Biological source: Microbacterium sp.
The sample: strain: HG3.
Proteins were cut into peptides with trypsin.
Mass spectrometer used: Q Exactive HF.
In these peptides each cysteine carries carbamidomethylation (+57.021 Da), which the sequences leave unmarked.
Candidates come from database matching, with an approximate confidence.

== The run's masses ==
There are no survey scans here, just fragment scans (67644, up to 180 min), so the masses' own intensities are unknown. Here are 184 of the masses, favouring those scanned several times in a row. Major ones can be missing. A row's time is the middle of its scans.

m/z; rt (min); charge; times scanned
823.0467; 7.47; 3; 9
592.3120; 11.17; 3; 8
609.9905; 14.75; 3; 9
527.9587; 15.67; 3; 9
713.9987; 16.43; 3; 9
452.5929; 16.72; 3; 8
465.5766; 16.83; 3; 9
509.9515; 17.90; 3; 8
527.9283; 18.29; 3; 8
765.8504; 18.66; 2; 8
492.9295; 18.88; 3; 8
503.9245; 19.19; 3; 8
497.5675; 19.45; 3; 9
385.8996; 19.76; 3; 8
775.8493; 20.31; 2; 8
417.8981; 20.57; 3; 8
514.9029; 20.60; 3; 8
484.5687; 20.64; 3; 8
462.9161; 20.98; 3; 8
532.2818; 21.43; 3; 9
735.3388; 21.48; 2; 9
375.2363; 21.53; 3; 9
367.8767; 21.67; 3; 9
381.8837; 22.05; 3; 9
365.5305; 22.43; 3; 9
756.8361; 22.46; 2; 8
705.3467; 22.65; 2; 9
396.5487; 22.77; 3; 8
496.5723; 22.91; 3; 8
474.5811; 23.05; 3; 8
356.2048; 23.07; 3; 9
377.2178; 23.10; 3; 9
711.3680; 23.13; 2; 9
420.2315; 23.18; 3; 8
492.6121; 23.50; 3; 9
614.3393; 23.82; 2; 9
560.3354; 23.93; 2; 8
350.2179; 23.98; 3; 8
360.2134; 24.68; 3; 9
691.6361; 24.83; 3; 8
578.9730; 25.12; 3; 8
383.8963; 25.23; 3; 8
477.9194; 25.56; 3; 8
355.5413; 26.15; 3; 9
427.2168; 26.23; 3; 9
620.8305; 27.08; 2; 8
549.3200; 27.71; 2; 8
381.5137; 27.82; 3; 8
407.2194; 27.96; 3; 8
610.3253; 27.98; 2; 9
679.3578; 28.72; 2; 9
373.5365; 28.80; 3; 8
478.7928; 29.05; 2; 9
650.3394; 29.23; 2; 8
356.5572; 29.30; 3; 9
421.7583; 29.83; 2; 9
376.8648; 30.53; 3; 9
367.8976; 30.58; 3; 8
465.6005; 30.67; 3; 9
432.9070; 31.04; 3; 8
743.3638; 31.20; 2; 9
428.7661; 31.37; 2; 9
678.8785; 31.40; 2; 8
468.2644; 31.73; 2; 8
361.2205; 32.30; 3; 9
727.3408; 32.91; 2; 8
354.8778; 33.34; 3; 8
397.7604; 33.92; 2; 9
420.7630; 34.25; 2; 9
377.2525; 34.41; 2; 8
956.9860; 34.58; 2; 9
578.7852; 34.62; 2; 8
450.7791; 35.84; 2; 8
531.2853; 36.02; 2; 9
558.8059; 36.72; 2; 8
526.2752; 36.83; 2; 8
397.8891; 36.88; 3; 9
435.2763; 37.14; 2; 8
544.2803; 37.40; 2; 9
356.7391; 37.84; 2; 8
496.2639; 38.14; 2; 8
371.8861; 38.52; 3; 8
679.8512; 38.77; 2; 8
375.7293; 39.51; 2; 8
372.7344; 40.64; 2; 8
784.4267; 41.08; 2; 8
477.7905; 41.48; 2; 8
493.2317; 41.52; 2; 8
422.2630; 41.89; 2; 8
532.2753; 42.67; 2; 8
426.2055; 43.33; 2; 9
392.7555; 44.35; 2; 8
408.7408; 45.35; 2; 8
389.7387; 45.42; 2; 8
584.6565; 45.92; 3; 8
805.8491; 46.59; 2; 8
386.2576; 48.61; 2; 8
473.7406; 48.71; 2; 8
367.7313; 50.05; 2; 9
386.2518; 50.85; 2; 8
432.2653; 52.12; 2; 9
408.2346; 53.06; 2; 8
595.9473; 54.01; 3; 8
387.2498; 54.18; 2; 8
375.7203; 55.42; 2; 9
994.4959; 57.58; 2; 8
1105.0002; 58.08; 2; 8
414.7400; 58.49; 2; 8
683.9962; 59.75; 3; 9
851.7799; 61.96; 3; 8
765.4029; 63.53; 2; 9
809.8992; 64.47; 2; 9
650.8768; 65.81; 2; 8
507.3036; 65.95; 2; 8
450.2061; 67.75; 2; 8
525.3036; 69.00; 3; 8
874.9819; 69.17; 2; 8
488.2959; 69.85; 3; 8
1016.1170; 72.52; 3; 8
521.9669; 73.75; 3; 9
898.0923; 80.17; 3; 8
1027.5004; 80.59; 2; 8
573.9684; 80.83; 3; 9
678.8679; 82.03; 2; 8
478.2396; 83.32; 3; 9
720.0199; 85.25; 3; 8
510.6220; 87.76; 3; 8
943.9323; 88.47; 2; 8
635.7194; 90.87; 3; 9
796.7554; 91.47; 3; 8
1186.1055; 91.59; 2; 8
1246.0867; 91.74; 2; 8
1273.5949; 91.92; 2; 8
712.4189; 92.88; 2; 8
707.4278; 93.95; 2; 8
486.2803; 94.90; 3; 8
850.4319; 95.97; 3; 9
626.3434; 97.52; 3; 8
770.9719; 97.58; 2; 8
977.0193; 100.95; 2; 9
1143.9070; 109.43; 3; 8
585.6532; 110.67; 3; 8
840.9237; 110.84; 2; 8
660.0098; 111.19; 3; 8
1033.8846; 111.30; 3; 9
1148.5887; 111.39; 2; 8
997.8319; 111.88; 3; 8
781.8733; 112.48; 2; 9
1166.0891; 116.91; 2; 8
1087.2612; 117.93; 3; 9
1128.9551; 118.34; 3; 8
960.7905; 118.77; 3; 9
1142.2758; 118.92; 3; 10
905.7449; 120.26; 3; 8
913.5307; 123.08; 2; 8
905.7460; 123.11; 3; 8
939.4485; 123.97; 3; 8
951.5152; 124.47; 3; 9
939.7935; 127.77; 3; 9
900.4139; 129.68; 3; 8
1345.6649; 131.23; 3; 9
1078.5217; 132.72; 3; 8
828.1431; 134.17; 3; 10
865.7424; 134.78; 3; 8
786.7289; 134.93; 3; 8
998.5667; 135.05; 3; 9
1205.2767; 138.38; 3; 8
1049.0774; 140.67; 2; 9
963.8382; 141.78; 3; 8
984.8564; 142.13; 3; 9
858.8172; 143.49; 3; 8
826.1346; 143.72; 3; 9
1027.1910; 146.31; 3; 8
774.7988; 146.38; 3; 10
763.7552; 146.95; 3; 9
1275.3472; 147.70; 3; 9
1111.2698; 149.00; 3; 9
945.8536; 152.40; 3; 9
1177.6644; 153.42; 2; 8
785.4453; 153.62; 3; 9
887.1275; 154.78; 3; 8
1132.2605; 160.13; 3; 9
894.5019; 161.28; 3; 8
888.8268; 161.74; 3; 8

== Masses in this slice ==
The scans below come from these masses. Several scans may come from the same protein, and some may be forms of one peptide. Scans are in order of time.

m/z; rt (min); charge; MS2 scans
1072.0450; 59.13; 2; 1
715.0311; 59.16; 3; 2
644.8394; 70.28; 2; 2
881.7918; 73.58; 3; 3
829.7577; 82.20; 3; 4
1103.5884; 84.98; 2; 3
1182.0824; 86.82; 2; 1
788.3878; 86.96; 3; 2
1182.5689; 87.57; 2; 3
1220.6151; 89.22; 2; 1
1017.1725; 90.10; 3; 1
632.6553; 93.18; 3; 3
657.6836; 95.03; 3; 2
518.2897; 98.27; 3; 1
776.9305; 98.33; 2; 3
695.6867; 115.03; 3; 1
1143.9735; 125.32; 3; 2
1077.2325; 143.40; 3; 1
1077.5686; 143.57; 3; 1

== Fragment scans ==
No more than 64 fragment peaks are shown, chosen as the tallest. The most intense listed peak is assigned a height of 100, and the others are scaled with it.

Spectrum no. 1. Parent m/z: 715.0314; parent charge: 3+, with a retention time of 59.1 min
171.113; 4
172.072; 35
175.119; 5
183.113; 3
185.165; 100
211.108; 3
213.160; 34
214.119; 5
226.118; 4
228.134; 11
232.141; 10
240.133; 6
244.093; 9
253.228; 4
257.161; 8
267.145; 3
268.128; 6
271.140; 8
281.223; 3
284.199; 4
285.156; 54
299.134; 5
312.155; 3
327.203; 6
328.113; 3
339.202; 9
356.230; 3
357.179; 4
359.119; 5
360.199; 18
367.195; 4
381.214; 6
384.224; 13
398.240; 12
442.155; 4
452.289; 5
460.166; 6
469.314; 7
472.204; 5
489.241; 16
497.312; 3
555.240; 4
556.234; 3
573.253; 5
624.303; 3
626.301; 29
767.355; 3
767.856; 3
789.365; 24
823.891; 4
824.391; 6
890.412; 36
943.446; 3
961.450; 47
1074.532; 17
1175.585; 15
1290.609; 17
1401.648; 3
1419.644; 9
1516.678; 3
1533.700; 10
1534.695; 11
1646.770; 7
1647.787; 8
Shortlist:
1. LVNGILNEDTLATYHEQGR 0.99
From: Argininosuccinate synthase (argG, A0ACD4B6H0, Microbacterium maritypicum)
Peak annotations: 171.113 = GI internal; 172.072 = NG internal; 175.119 = y1; 185.165 = a2; 213.160 = b2; 214.119 = VN internal; 228.134 = LN internal; 232.141 = y2; 244.093 = NE internal; 271.140 = VNG internal; 284.199 = GIL internal; 285.156 = NGI internal; 327.203 = b3; 356.230 = a4; 357.179 = LNE internal; 359.119 = NED internal; 360.199 = y3; 367.195 = b4-17; 384.224 = b4; 398.240 = NGIL internal; 460.166 = NEDT internal; 469.314 = a5; 472.204 = LNED internal; 489.241 = y4; 497.312 = b5; 626.301 = y5; 767.355 = y13^2; 767.856 = y13^2 iso1; 789.365 = y6; 823.891 = y14^2; 824.391 = y14^2 iso1; 890.412 = y7; 943.446 = y8-18; 961.450 = y8; 1074.532 = y9; 1175.585 = y10; 1290.609 = y11; 1401.648 = y12-18; 1419.644 = y12; 1516.678 = y13-17; 1533.700 = y13; 1534.695 = y13 iso1; 1646.770 = y14; 1647.787 = y14 iso1

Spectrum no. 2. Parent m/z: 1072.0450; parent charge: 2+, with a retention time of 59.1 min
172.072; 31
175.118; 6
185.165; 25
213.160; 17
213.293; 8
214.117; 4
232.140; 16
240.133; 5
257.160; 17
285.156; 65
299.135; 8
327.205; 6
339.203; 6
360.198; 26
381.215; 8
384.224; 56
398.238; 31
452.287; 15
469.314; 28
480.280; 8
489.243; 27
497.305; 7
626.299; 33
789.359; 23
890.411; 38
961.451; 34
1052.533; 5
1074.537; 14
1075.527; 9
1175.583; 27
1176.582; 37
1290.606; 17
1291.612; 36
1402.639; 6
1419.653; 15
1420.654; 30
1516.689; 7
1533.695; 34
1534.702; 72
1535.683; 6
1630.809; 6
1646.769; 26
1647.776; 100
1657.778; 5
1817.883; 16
Same neutral mass as scan 1, in a different charge state and at about the same time. The peaks in common include scan 1's y7, y8, y9, y10, y11, y12, y13 and y14.
Shortlist:
1. LVNGILNEDTLATYHEQGR 0.99
From: Argininosuccinate synthase (argG, A0ACD4B6H0, Microbacterium maritypicum)
Peak annotations: 172.072 = NG internal; 175.118 = y1; 185.165 = a2; 213.160 = b2; 214.117 = VN internal; 232.140 = y2; 285.156 = NGI internal; 327.205 = b3; 360.198 = y3; 384.224 = b4; 398.238 = NGIL internal; 469.314 = a5; 480.280 = b5-17; 489.243 = y4; 497.305 = b5; 626.299 = y5; 789.359 = y6; 890.411 = y7; 961.451 = y8; 1052.533 = b10-17; 1074.537 = y9; 1175.583 = y10; 1176.582 = y10 iso1; 1290.606 = y11; 1402.639 = y12-17; 1419.653 = y12; 1516.689 = y13-17; 1533.695 = y13; 1646.769 = y14

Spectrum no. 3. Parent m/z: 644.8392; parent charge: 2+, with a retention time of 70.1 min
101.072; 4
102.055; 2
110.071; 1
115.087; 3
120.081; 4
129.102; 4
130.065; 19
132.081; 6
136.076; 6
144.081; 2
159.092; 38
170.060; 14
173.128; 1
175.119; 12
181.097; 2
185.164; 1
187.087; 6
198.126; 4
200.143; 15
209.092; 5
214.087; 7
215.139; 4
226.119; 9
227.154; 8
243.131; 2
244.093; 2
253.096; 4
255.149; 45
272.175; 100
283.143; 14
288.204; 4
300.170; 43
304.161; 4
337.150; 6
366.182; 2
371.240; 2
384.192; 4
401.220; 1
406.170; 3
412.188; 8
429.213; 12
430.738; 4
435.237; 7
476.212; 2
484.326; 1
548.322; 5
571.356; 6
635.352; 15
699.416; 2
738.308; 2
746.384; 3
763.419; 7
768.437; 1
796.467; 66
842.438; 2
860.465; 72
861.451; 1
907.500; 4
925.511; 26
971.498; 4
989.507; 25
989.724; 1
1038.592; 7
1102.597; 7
Shortlist:
1. WLEPQSLM(ox)LR 0.99
From: Argininosuccinate synthase (argG, A0ACD4B6H0, Microbacterium maritypicum)
Peak annotations: 101.072 = Q immonium; 102.055 = E immonium; 159.092 = W immonium; 175.119 = y1; 226.119 = PQ internal; 272.175 = a2; 288.204 = y2; 300.170 = b2; 371.240 = y3-64; 401.220 = a3; 429.213 = b3; 430.738 = y7^2; 435.237 = y3; 484.326 = y4-64; 548.322 = y4; 571.356 = y5-64; 635.352 = y5; 699.416 = y6-64; 746.384 = y6-17; 763.419 = y6; 796.467 = y7-64; 860.465 = y7; 925.511 = y8-64; 971.498 = y8-18; 989.507 = y8; 1038.592 = y9-64; 1102.597 = y9

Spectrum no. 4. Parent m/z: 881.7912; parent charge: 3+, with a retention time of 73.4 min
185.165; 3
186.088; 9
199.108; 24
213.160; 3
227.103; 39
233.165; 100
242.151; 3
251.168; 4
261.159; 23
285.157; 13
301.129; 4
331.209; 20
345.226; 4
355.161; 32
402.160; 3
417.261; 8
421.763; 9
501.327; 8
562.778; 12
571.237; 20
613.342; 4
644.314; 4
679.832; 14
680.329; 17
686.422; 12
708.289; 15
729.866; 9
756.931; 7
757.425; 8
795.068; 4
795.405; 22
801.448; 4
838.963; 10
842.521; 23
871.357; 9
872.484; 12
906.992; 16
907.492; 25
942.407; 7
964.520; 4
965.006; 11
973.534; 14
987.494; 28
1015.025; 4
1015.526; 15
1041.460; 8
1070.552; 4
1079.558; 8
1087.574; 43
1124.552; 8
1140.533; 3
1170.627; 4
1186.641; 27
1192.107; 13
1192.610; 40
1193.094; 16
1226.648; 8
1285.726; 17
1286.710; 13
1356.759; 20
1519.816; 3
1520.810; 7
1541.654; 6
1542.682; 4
Shortlist:
1. RLFPEQTDHYAVVNTADLVEAVR 0.99
From: DNA polymerase III subunit beta (dnaN, A0ACD4B5K2, Microbacterium maritypicum)
Peak annotations: 345.226 = y3; 355.161 = PEQ internal; 402.160 = NTAD internal; 417.261 = b3; 562.778 = b9^2; 571.237 = PEQTD internal; 644.314 = b10^2; 679.832 = b11^2; 680.329 = b11^2 iso1; 686.422 = y6; 801.448 = y7; 872.484 = y8; 973.534 = y9; 987.494 = b8; 1070.552 = y10-17; 1087.574 = y10; 1124.552 = b9; 1186.641 = y11; 1285.726 = y12; 1356.759 = y13; 1519.816 = y14

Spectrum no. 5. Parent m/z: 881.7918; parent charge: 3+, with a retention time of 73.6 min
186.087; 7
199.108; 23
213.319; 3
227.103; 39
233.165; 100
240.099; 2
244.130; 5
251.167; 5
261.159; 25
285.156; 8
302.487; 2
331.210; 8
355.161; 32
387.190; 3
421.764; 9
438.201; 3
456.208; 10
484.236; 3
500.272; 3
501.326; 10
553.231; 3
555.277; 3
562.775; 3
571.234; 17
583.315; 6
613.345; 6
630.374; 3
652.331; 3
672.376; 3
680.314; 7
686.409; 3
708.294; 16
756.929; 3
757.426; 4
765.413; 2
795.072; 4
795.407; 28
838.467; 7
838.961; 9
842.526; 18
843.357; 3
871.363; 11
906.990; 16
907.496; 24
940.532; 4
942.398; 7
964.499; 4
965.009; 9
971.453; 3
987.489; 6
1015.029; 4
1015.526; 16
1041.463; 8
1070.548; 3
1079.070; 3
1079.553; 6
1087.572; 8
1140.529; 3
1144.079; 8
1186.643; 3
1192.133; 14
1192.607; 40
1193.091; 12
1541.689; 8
Shortlist:
1. LFPEQTDHYAVVNTADLVEAVRR 0.90
From: DNA polymerase III subunit beta (dnaN, A0ACD4B5K2, Microbacterium maritypicum)
Peak annotations: 233.165 = a2; 251.167 = y4^2; 261.159 = b2; 355.161 = PEQ internal; 421.764 = y7^2; 456.208 = PEQT internal; 501.326 = y4; 571.234 = PEQTD internal; 613.345 = y5-17; 630.374 = y5; 708.294 = PEQTDH internal; 756.929 = y14^2; 757.426 = y14^2 iso1; 795.072 = y21^3; 838.467 = y15^2; 838.961 = y15^2 iso1; 842.526 = y7; 906.990 = y16^2; 907.496 = y16^2 iso1; 940.532 = y8-17; 964.499 = y17^2; 1015.029 = y18^2; 1070.548 = y19-17^2; 1079.070 = y19^2

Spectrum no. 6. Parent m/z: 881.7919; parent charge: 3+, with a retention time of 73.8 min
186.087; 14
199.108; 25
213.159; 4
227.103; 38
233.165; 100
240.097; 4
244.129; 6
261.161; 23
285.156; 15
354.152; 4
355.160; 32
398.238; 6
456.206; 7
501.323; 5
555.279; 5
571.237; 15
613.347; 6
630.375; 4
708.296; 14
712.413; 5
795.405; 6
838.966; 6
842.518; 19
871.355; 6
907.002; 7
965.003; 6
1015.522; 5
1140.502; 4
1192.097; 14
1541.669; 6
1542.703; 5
The same precursor as scan 5 and at about the same time. The peaks in common include scan 5's b2, y4, y5, y7 and y16^2.
Shortlist:
1. LFPEQTDHYAVVNTADLVEAVRR 0.60
From: DNA polymerase III subunit beta (dnaN, A0ACD4B5K2, Microbacterium maritypicum), if the peptide is right
Peak annotations: 199.108 = PE-28 internal; 213.159 = LV internal; 227.103 = PE internal; 233.165 = a2; 261.161 = b2; 355.160 = PEQ internal; 456.206 = PEQT internal; 501.323 = y4; 571.237 = PEQTD internal; 613.347 = y5-17; 630.375 = y5; 708.296 = PEQTDH internal; 712.413 = y6-17; 842.518 = y7; 907.002 = y16^2; 1192.097 = y21^2

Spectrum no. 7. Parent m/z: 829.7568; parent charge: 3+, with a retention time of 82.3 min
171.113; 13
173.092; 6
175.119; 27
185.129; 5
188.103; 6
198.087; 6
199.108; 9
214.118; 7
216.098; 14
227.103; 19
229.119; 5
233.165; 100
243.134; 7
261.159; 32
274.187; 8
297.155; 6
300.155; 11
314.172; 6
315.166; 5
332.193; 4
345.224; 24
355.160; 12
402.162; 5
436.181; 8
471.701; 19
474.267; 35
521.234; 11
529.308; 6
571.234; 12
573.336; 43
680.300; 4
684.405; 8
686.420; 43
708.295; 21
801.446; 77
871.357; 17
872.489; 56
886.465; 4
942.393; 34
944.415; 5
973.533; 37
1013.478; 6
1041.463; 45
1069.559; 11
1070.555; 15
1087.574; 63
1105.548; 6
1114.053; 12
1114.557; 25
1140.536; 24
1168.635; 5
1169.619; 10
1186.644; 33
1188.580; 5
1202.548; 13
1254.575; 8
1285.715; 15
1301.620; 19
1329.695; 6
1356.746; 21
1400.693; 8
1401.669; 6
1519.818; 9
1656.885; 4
Against scan 4, this peptide measures about 156.10 Da lighter. Recurring here: scan 4's y7, y8, y9, y10, y11, y12, y13 and y14. Shifted by that mass: scan 4's b3 to 261.159 (b2 here).
Shortlist:
1. LFPEQTDHYAVVNTADLVEAVR 0.99
From: DNA polymerase III subunit beta (dnaN, A0ACD4B5K2, Microbacterium maritypicum)
Peak annotations: 171.113 = AV internal; 173.092 = TA internal; 175.119 = y1; 188.103 = NT-28 internal; 198.087 = NT-18 internal; 199.108 = PE-28 internal; 214.118 = VN internal; 216.098 = NT internal; 227.103 = PE internal; 229.119 = DL internal; 233.165 = a2; 261.159 = b2; 274.187 = y2; 297.155 = VNT-18 internal; 300.155 = ADL internal; 315.166 = VNT internal; 345.224 = y3; 355.160 = PEQ internal; 402.162 = NTAD internal; 474.267 = y4; 571.234 = PEQTD internal; 573.336 = y5; 686.420 = y6; 708.295 = PEQTDH internal; 801.446 = y7; 872.489 = y8; 973.533 = y9; 1069.559 = y10-18; 1070.555 = y10-17; 1087.574 = y10; 1105.548 = y20-17^2; 1114.053 = y20^2; 1114.557 = y20^2 iso1; 1168.635 = y11-18; 1169.619 = y11-17; 1186.644 = y11; 1202.548 = b10; 1285.715 = y12; 1301.620 = b11; 1356.746 = y13; 1400.693 = b12; 1519.818 = y14; 1656.885 = y15

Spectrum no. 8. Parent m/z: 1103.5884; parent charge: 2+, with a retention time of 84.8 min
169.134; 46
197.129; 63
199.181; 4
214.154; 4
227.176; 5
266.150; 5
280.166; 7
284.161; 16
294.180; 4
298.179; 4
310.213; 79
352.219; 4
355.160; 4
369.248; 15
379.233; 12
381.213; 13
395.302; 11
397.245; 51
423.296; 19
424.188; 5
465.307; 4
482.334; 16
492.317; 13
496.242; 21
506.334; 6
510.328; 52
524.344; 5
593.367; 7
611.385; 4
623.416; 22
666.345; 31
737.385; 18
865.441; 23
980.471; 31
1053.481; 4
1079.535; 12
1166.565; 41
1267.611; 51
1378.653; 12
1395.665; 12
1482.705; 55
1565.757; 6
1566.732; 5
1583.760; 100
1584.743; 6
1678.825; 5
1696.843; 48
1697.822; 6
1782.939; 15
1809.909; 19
Shortlist:
1. LSPVLITSQTSVDQAGLDSFK 0.99
From: DNA polymerase III subunit beta (dnaN, A0ACD4B5K2, Microbacterium maritypicum)
Peak annotations: 169.134 = PV-28 internal; 197.129 = PV internal; 199.181 = LI-28 internal; 227.176 = LI internal; 266.150 = SPV-18 internal; 280.166 = b3-18; 284.161 = SPV internal; 294.180 = y2; 298.179 = b3; 310.213 = PVL internal; 369.248 = a4; 379.233 = b4-18; 381.213 = y3; 397.245 = b4; 423.296 = PVLI internal; 482.334 = a5; 492.317 = b5-18; 496.242 = y4; 510.328 = b5; 524.344 = PVLIT internal; 623.416 = b6; 666.345 = y6; 737.385 = y7; 865.441 = y8; 980.471 = y9; 1079.535 = y10; 1166.565 = y11; 1267.611 = y12; 1378.653 = y13-17; 1395.665 = y13; 1482.705 = y14; 1565.757 = y15-18; 1566.732 = y15-17; 1583.760 = y15; 1678.825 = y16-18; 1696.843 = y16; 1809.909 = y17

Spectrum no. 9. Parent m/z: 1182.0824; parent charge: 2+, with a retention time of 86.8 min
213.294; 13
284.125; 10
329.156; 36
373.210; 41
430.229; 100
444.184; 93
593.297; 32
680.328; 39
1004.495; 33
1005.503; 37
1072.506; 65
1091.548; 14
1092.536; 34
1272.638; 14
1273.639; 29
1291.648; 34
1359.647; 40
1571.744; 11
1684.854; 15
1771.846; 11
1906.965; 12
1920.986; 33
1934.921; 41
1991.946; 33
Shortlist:
1. RGDDWTILDTVSPNLSYGPEK 0.90
From: Argininosuccinate synthase (argG, A0ACD4B6H0, Microbacterium maritypicum)
Peak annotations: 284.125 = GPE internal; 329.156 = b3; 373.210 = y3; 430.229 = y4; 444.184 = b4; 593.297 = y5; 680.328 = y6; 1004.495 = y9; 1005.503 = y9 iso1; 1072.506 = b9; 1091.548 = y10; 1272.638 = b11; 1273.639 = y12-18; 1291.648 = y12; 1359.647 = b12

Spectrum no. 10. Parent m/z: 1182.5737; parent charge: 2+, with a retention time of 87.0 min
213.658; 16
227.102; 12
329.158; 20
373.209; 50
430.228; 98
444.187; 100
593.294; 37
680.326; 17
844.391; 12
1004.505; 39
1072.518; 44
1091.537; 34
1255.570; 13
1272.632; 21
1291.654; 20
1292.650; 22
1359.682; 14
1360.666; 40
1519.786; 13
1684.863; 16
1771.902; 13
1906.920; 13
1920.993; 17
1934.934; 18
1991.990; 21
Shortlist:
1. RGDDWTILDTVSPNLSYGPEK selected as M+1 0.85
From: Argininosuccinate synthase (argG, A0ACD4B6H0, Microbacterium maritypicum)
Peak annotations: 227.102 = PE internal; 329.158 = b3; 373.209 = y3; 430.228 = y4; 444.187 = b4; 593.294 = y5; 680.326 = y6; 844.391 = b7; 1004.505 = y9; 1072.518 = b9; 1091.537 = y10; 1272.632 = b11; 1291.654 = y12; 1292.650 = y12 iso1; 1519.786 = y14

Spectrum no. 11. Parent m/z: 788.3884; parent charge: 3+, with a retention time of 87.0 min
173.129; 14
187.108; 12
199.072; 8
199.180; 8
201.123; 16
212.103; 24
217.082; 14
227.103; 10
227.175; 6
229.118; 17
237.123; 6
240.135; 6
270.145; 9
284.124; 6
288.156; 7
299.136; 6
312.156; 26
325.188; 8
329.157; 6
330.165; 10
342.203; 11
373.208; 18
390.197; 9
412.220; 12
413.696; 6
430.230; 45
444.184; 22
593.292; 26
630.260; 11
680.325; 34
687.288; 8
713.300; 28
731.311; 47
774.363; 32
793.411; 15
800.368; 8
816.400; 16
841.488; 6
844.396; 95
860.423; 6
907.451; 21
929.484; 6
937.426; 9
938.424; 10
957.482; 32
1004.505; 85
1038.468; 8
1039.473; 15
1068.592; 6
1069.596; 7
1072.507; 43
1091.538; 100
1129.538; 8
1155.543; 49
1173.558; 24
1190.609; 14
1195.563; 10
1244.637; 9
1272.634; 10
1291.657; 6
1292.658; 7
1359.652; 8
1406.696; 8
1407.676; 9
Same neutral mass as scan 9, at another charge and at about the same time. Shared peaks include that scan's b12, y3, y4, y5, y6, y9, y10 and y12.
Shortlist:
1. RGDDWTILDTVSPNLSYGPEK 0.99
From: Argininosuccinate synthase (argG, A0ACD4B6H0, Microbacterium maritypicum)
Peak annotations: 173.129 = TV-28 internal; 187.108 = y3^2; 199.072 = DT-18 internal; 199.180 = IL-28 internal; 201.123 = TV internal; 212.103 = PN internal; 217.082 = DT internal; 227.103 = PE internal; 227.175 = IL internal; 229.118 = LD internal; 270.145 = TVS-18 internal; 284.124 = GPE internal; 288.156 = TVS internal; 299.136 = SPN internal; 312.156 = LDT-18 internal; 325.188 = PNL internal; 329.157 = b3; 330.165 = LDT internal; 342.203 = ILD internal; 373.208 = y3; 412.220 = y4-18; 413.696 = b7-18^2; 430.230 = y4; 444.184 = b4; 593.292 = y5; 630.260 = b5; 680.325 = y6; 713.300 = b6-18; 731.311 = b6; 793.411 = y7; 816.400 = a7; 844.396 = b7; 907.451 = y8; 929.484 = a8; 957.482 = b8; 1004.505 = y9; 1072.507 = b9; 1091.538 = y10; 1155.543 = b10-18; 1173.558 = b10; 1190.609 = y11; 1244.637 = a11; 1272.634 = b11; 1291.657 = y12; 1292.658 = y12 iso1; 1359.652 = b12; 1406.696 = y13
Further peaks fit a co-eluting peptide: LGKDVVDLLDVGVTYPTADGGEK (3+), giving 390.197 = y4; 774.363 = y8; 937.426 = y9; 1068.592 = b10

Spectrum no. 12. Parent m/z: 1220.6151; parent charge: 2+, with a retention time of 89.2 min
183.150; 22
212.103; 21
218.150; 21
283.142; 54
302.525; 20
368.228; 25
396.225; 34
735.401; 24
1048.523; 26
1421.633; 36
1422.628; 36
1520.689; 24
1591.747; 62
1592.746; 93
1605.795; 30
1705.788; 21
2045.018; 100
Shortlist:
1. LPNAPIEIAVEEDGGIAVTCGSAR selected as M+1 0.90
From: DNA polymerase III subunit beta (dnaN, A0ACD4B5K2, Microbacterium maritypicum)
Peak annotations: 183.150 = a2; 283.142 = PNA internal; 368.228 = a4; 396.225 = b4; 735.401 = b7; 1048.523 = y11; 1421.633 = y14; 1422.628 = y14 iso1; 1520.689 = y15; 1591.747 = y16; 1592.746 = y16 iso1

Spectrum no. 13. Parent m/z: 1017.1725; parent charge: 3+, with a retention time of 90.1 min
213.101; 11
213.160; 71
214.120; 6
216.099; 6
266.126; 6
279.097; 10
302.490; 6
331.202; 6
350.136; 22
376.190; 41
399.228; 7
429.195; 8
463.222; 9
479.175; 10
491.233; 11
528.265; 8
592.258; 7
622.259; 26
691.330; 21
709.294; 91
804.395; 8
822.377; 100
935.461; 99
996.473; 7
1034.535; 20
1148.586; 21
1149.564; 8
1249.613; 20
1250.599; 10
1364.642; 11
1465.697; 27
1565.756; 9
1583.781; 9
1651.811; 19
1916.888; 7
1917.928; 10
Shortlist: no reliable match
Part of the spectrum fits: VLYDAEISQIHQSVTDTNVILSMDNSR (3+), giving 213.160 = b2; 622.259 = y5; 691.330 = b6; 709.294 = y6; 822.377 = y7; 935.461 = y8; 1034.535 = y9; 1249.613 = y11; 1364.642 = y12; 1465.697 = y13

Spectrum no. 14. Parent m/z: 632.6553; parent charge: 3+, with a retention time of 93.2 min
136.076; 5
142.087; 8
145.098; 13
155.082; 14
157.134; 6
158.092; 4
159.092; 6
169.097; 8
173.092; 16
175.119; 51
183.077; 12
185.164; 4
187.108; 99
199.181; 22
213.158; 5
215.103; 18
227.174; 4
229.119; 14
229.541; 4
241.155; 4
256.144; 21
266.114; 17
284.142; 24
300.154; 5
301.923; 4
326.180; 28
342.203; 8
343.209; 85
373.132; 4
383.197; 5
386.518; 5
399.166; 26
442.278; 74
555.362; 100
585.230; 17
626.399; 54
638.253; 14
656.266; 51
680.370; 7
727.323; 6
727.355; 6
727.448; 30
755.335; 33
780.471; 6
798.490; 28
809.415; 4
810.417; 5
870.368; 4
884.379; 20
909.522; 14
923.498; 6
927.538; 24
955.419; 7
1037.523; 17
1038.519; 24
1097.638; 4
Shortlist:
1. DVPWDGEAVEATALVPAR 0.99
From: DNA polymerase III subunit beta (dnaN, A0ACD4B5K2, Microbacterium maritypicum)
Peak annotations: 145.098 = AT-28 internal; 155.082 = AT-18 internal; 158.092 = y1-17; 159.092 = W immonium; 169.097 = PA internal; 173.092 = AT internal; 175.119 = y1; 185.164 = LV-28 internal; 187.108 = a2; 213.158 = LV internal; 215.103 = b2; 229.119 = VE internal; 256.144 = PW-28 internal; 284.142 = PW internal; 300.154 = EAV internal; 326.180 = y3-17; 343.209 = y3; 399.166 = PWD internal; 442.278 = y4; 555.362 = y5; 585.230 = PWDGE internal; 626.399 = y6; 656.266 = PWDGEA internal; 727.448 = y7; 780.471 = y8-18; 798.490 = y8; 870.368 = b8; 909.522 = y9-18; 1097.638 = y11

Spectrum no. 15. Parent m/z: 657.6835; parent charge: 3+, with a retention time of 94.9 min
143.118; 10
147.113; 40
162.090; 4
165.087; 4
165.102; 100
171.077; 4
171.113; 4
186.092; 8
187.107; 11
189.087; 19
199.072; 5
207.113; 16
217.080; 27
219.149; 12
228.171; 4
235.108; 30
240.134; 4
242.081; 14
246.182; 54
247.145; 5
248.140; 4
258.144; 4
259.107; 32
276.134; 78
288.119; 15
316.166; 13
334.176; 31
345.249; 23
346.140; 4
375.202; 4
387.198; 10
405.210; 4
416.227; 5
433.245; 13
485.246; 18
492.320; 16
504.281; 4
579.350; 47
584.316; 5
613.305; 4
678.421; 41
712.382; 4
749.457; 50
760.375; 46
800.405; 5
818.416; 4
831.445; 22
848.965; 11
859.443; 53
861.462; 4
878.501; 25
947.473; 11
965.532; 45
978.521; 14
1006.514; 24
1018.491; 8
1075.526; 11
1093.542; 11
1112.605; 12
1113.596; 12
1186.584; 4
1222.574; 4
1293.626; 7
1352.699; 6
Shortlist:
1. FQVNRDVFSEAVSFVVK 0.99
From: DNA polymerase III subunit beta (dnaN, A0ACD4B5K2, Microbacterium maritypicum)
Peak annotations: 143.118 = AV-28 internal; 147.113 = y1; 171.113 = AV internal; 187.107 = VS internal; 207.113 = FS-28 internal; 219.149 = VF-28 internal; 228.171 = y2-18; 235.108 = FS internal; 240.134 = AVS-18 internal; 246.182 = y2; 247.145 = VF internal; 248.140 = a2; 258.144 = AVS internal; 259.107 = b2-17; 276.134 = b2; 288.119 = SEA internal; 316.166 = VFS-18 internal; 334.176 = VFS internal; 345.249 = y3; 375.202 = b3; 433.245 = VSFV internal; 485.246 = VNRD internal; 492.320 = y4; 579.350 = y5; 678.421 = y6; 749.457 = y7; 760.375 = b6; 831.445 = a7; 859.443 = b7; 878.501 = y8; 965.532 = y9; 978.521 = a8; 1006.514 = b8; 1075.526 = b9-18; 1093.542 = b9; 1112.605 = y10; 1222.574 = b10; 1293.626 = b11

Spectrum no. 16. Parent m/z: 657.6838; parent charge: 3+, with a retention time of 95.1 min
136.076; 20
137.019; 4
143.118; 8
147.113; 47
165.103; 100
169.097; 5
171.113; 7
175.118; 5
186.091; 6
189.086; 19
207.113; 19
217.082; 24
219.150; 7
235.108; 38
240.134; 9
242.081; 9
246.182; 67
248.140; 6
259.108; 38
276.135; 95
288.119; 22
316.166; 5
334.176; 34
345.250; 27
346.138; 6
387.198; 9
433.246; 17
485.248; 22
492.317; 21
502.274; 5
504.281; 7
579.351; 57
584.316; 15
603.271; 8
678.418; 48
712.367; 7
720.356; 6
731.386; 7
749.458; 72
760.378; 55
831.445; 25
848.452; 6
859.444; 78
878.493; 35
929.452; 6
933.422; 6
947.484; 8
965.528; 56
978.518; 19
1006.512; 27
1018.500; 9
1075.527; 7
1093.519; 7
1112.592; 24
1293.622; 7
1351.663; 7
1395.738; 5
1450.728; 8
The same precursor as scan 15 and at about the same time. The peaks in common include that scan's y3, y4, y5, y6, y7, y8, y9 and y10.
Shortlist:
1. FQVNRDVFSEAVSFVVK 0.99
From: DNA polymerase III subunit beta (dnaN, A0ACD4B5K2, Microbacterium maritypicum)
Peak annotations: 143.118 = AV-28 internal; 147.113 = y1; 171.113 = AV internal; 189.086 = SE-28 internal; 207.113 = FS-28 internal; 217.082 = SE internal; 235.108 = FS internal; 246.182 = y2; 248.140 = a2; 259.108 = b2-17; 276.135 = b2; 288.119 = SEA internal; 316.166 = VFS-18 internal; 334.176 = VFS internal; 345.250 = y3; 433.246 = VSFV internal; 485.248 = VNRD internal; 492.317 = y4; 579.351 = y5; 678.418 = y6; 749.458 = y7; 760.378 = b6; 831.445 = a7; 848.452 = y15^2; 859.444 = b7; 878.493 = y8; 965.528 = y9; 978.518 = a8; 1006.512 = b8; 1075.527 = b9-18; 1112.592 = y10; 1293.622 = b11

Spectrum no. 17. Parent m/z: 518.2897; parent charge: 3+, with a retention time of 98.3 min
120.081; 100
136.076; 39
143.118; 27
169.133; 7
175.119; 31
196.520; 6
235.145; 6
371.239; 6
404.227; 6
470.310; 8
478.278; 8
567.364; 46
Shortlist:
1. GIYVTAFSFPVVPR 0.90
Peak annotations: 120.081 = F immonium; 136.076 = Y immonium; 143.118 = a2; 175.119 = y1; 371.239 = y3; 470.310 = y4; 567.364 = y5

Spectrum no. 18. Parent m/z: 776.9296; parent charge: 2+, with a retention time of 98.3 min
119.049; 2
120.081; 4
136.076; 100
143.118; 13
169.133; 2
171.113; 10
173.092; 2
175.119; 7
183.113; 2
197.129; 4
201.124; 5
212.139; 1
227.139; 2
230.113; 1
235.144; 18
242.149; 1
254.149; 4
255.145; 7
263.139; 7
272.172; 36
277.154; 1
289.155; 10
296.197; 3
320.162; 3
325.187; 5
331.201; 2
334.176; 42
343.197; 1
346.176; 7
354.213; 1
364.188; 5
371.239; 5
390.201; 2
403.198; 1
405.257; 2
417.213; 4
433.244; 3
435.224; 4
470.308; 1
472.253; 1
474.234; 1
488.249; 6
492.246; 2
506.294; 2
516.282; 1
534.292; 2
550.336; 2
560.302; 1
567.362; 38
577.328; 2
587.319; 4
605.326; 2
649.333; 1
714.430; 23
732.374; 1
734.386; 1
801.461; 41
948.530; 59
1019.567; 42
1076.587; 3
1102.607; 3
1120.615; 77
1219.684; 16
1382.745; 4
The same neutral mass as scan 17, at another charge and at about the same time. Shared peaks include that scan's y1, y3, y4 and y5.
Shortlist:
1. GIYVTAFSFPVVPR 0.99
Peak annotations: 120.081 = F immonium; 136.076 = Y immonium; 143.118 = a2; 169.133 = PV-28 internal; 171.113 = b2; 173.092 = TA internal; 175.119 = y1; 183.113 = VT-18 internal; 197.129 = PV internal; 201.124 = VT internal; 235.144 = YV-28 internal; 255.145 = y2-17; 263.139 = YV internal; 272.172 = y2; 277.154 = IY internal; 296.197 = PVV internal; 320.162 = TAF internal; 334.176 = b3; 346.176 = YVT-18 internal; 354.213 = y3-17; 364.188 = YVT internal; 371.239 = y3; 433.244 = b4; 435.224 = YVTA internal; 470.308 = y4; 506.294 = a5; 516.282 = b5-18; 534.292 = b5; 550.336 = y5-17; 567.362 = y5; 587.319 = b6-18; 605.326 = b6; 714.430 = y6; 734.386 = b7-18; 801.461 = y7; 948.530 = y8; 1019.567 = y9; 1102.607 = y10-18; 1120.615 = y10; 1219.684 = y11; 1382.745 = y12

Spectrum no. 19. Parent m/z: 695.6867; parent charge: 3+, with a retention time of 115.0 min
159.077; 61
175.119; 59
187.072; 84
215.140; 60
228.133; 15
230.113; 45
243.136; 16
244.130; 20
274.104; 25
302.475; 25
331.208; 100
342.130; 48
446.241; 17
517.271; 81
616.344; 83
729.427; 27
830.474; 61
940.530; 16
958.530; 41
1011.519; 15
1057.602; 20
Shortlist:
1. DASPEDALTQVQTLVADGVR 0.99
Peak annotations: 159.077 = a2; 175.119 = y1; 187.072 = b2; 215.140 = LT internal; 228.133 = QV internal; 230.113 = TQ internal; 274.104 = b3; 331.208 = y3; 342.130 = PED internal; 446.241 = y4; 517.271 = y5; 616.344 = y6; 729.427 = y7; 830.474 = y8; 940.530 = y9-18; 958.530 = y9; 1057.602 = y10

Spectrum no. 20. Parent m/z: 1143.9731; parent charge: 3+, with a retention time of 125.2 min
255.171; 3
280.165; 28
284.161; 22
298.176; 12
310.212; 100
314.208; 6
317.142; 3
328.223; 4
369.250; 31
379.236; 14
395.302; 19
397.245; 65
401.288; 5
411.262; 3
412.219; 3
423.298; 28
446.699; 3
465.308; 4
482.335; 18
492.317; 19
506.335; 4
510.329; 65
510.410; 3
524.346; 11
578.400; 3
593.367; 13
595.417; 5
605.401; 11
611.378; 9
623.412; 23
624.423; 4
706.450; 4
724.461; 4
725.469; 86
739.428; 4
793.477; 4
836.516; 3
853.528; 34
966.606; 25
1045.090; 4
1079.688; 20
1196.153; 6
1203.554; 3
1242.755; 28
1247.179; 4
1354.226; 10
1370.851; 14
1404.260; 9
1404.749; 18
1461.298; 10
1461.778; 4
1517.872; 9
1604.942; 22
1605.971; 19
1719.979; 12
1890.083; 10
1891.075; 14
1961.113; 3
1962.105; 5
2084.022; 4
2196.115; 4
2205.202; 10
Against scan 8, the neutral mass is about 1223.74 Da heavier. Shared peaks include scan 8's b3, b4, b5 and b6. Moved by the same mass: scan 8's y3 to 1604.942 (y13 here), y4 to 1719.979 (y14 here), y6 to 1890.083 (y16 here), y7 to 1961.113 (y17 here).
Shortlist:
1. LSPVLITSQTSVDQAGLDSFKYLLQPNLLLR 0.99
From: DNA polymerase III subunit beta (dnaN, A0ACD4B5K2, Microbacterium maritypicum)
Peak annotations: 280.165 = b3-18; 284.161 = SPV internal; 298.176 = b3; 310.212 = PVL internal; 328.223 = LIT internal; 369.250 = a4; 379.236 = b4-18; 397.245 = b4; 401.288 = y3; 423.298 = PVLI internal; 482.335 = a5; 492.317 = b5-18; 510.329 = b5; 524.346 = PVLIT internal; 595.417 = a6; 605.401 = b6-18; 611.378 = y5-17; 623.412 = b6; 706.450 = b7-18; 724.461 = b7; 725.469 = y6; 793.477 = b8-18; 853.528 = y7; 966.606 = y8; 1045.090 = y18^2; 1079.688 = y9; 1242.755 = y10; 1370.851 = y11; 1404.260 = y25^2; 1604.942 = y13; 1719.979 = y14; 1890.083 = y16; 1891.075 = y16 iso1; 1961.113 = y17; 1962.105 = y17 iso1

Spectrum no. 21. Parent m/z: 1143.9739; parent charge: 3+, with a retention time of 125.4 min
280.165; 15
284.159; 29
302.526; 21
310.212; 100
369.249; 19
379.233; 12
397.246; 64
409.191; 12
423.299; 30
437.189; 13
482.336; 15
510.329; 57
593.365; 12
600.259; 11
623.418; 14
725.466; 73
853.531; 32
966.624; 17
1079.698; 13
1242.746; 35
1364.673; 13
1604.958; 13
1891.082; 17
The same precursor as scan 20 and at about the same time. Recurring here: that scan's b5, b6, y6, y7, y8, y9, y10 and y13.
Shortlist:
1. LSPVLITSQTSVDQAGLDSFKYLLQPNLLLR 0.90
From: DNA polymerase III subunit beta (dnaN, A0ACD4B5K2, Microbacterium maritypicum)
Peak annotations: 280.165 = b3-18; 284.159 = SPV internal; 310.212 = PVL internal; 369.249 = a4; 379.233 = b4-18; 397.246 = b4; 423.299 = PVLI internal; 482.336 = a5; 510.329 = b5; 623.418 = b6; 725.466 = y6; 853.531 = y7; 966.624 = y8; 1079.698 = y9; 1242.746 = y10; 1604.958 = y13

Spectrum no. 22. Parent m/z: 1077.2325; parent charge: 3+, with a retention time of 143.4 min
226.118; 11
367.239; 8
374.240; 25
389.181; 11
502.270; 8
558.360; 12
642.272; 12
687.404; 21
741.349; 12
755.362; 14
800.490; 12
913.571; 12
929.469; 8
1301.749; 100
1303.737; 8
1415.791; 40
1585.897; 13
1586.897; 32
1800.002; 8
Shortlist:
1. ASESVDAILSGGDEVTLGLNPQYLIEALGAVK 0.90
From: DNA polymerase III subunit beta (dnaN, A0ACD4B5K2, Microbacterium maritypicum)
Peak annotations: 226.118 = PQ internal; 374.240 = y4; 389.181 = PQY internal; 502.270 = PQYL internal; 558.360 = y6; 642.272 = b7-18; 687.404 = y7; 755.362 = b8-18; 800.490 = y8; 913.571 = y9; 1301.749 = y12; 1415.791 = y13; 1585.897 = y15

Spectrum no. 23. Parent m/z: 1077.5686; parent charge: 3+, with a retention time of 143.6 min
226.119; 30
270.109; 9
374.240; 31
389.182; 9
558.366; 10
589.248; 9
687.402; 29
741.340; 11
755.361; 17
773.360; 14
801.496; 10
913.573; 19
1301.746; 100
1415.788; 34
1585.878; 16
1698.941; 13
Shortlist:
1. ASESVDAILSGGDEVTLGLNPQYLIEALGAVK selected as M+1 0.90
From: DNA polymerase III subunit beta (dnaN, A0ACD4B5K2, Microbacterium maritypicum)
Peak annotations: 226.119 = PQ internal; 270.109 = b3-18; 374.240 = y4; 389.182 = PQY internal; 558.366 = y6; 589.248 = b6; 687.402 = y7; 755.361 = b8-18; 773.360 = b8; 913.573 = y9; 1301.746 = y12; 1415.788 = y13; 1585.878 = y15

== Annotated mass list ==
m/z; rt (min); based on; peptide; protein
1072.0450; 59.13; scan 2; LVNGILNEDTLATYHEQGR; argG
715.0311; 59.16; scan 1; LVNGILNEDTLATYHEQGR; argG
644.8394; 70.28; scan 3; WLEPQSLM(ox)LR; argG
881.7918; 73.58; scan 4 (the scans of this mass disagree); RLFPEQTDHYAVVNTADLVEAVR; dnaN
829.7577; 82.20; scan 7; LFPEQTDHYAVVNTADLVEAVR; dnaN
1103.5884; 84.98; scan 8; LSPVLITSQTSVDQAGLDSFK; dnaN
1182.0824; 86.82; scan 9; RGDDWTILDTVSPNLSYGPEK; argG
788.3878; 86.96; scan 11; RGDDWTILDTVSPNLSYGPEK; argG
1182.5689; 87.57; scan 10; RGDDWTILDTVSPNLSYGPEK selected as M+1; argG
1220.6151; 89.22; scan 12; LPNAPIEIAVEEDGGIAVTCGSAR selected as M+1; dnaN
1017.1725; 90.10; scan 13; unknown; -
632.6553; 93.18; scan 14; DVPWDGEAVEATALVPAR; dnaN
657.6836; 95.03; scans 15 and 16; FQVNRDVFSEAVSFVVK; dnaN
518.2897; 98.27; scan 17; GIYVTAFSFPVVPR; -
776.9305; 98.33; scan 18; GIYVTAFSFPVVPR; -
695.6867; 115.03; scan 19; DASPEDALTQVQTLVADGVR; -
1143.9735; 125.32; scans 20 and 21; LSPVLITSQTSVDQAGLDSFKYLLQPNLLLR; dnaN
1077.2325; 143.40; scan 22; ASESVDAILSGGDEVTLGLNPQYLIEALGAVK; dnaN
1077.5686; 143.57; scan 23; ASESVDAILSGGDEVTLGLNPQYLIEALGAVK selected as M+1; dnaN

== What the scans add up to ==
- Scans 1, 2, 3, 9, 10 and 11: 3 peptides of Argininosuccinate synthase (argG, A0ACD4B6H0, Microbacterium maritypicum). These scans cover residues 307-325, 336-345 and 366-386 of its 481 residues.
- Scans 4, 5, 7, 8, 12, 14, 15, 16, 20, 21, 22 and 23: 9 peptides of DNA polymerase III subunit beta (dnaN, A0ACD4B5K2, Microbacterium maritypicum). These scans cover residues 3-19, 81-104, 179-196, 247-270, 302-333 and 350-380 of its 380 residues. Scan 6 may belong here too.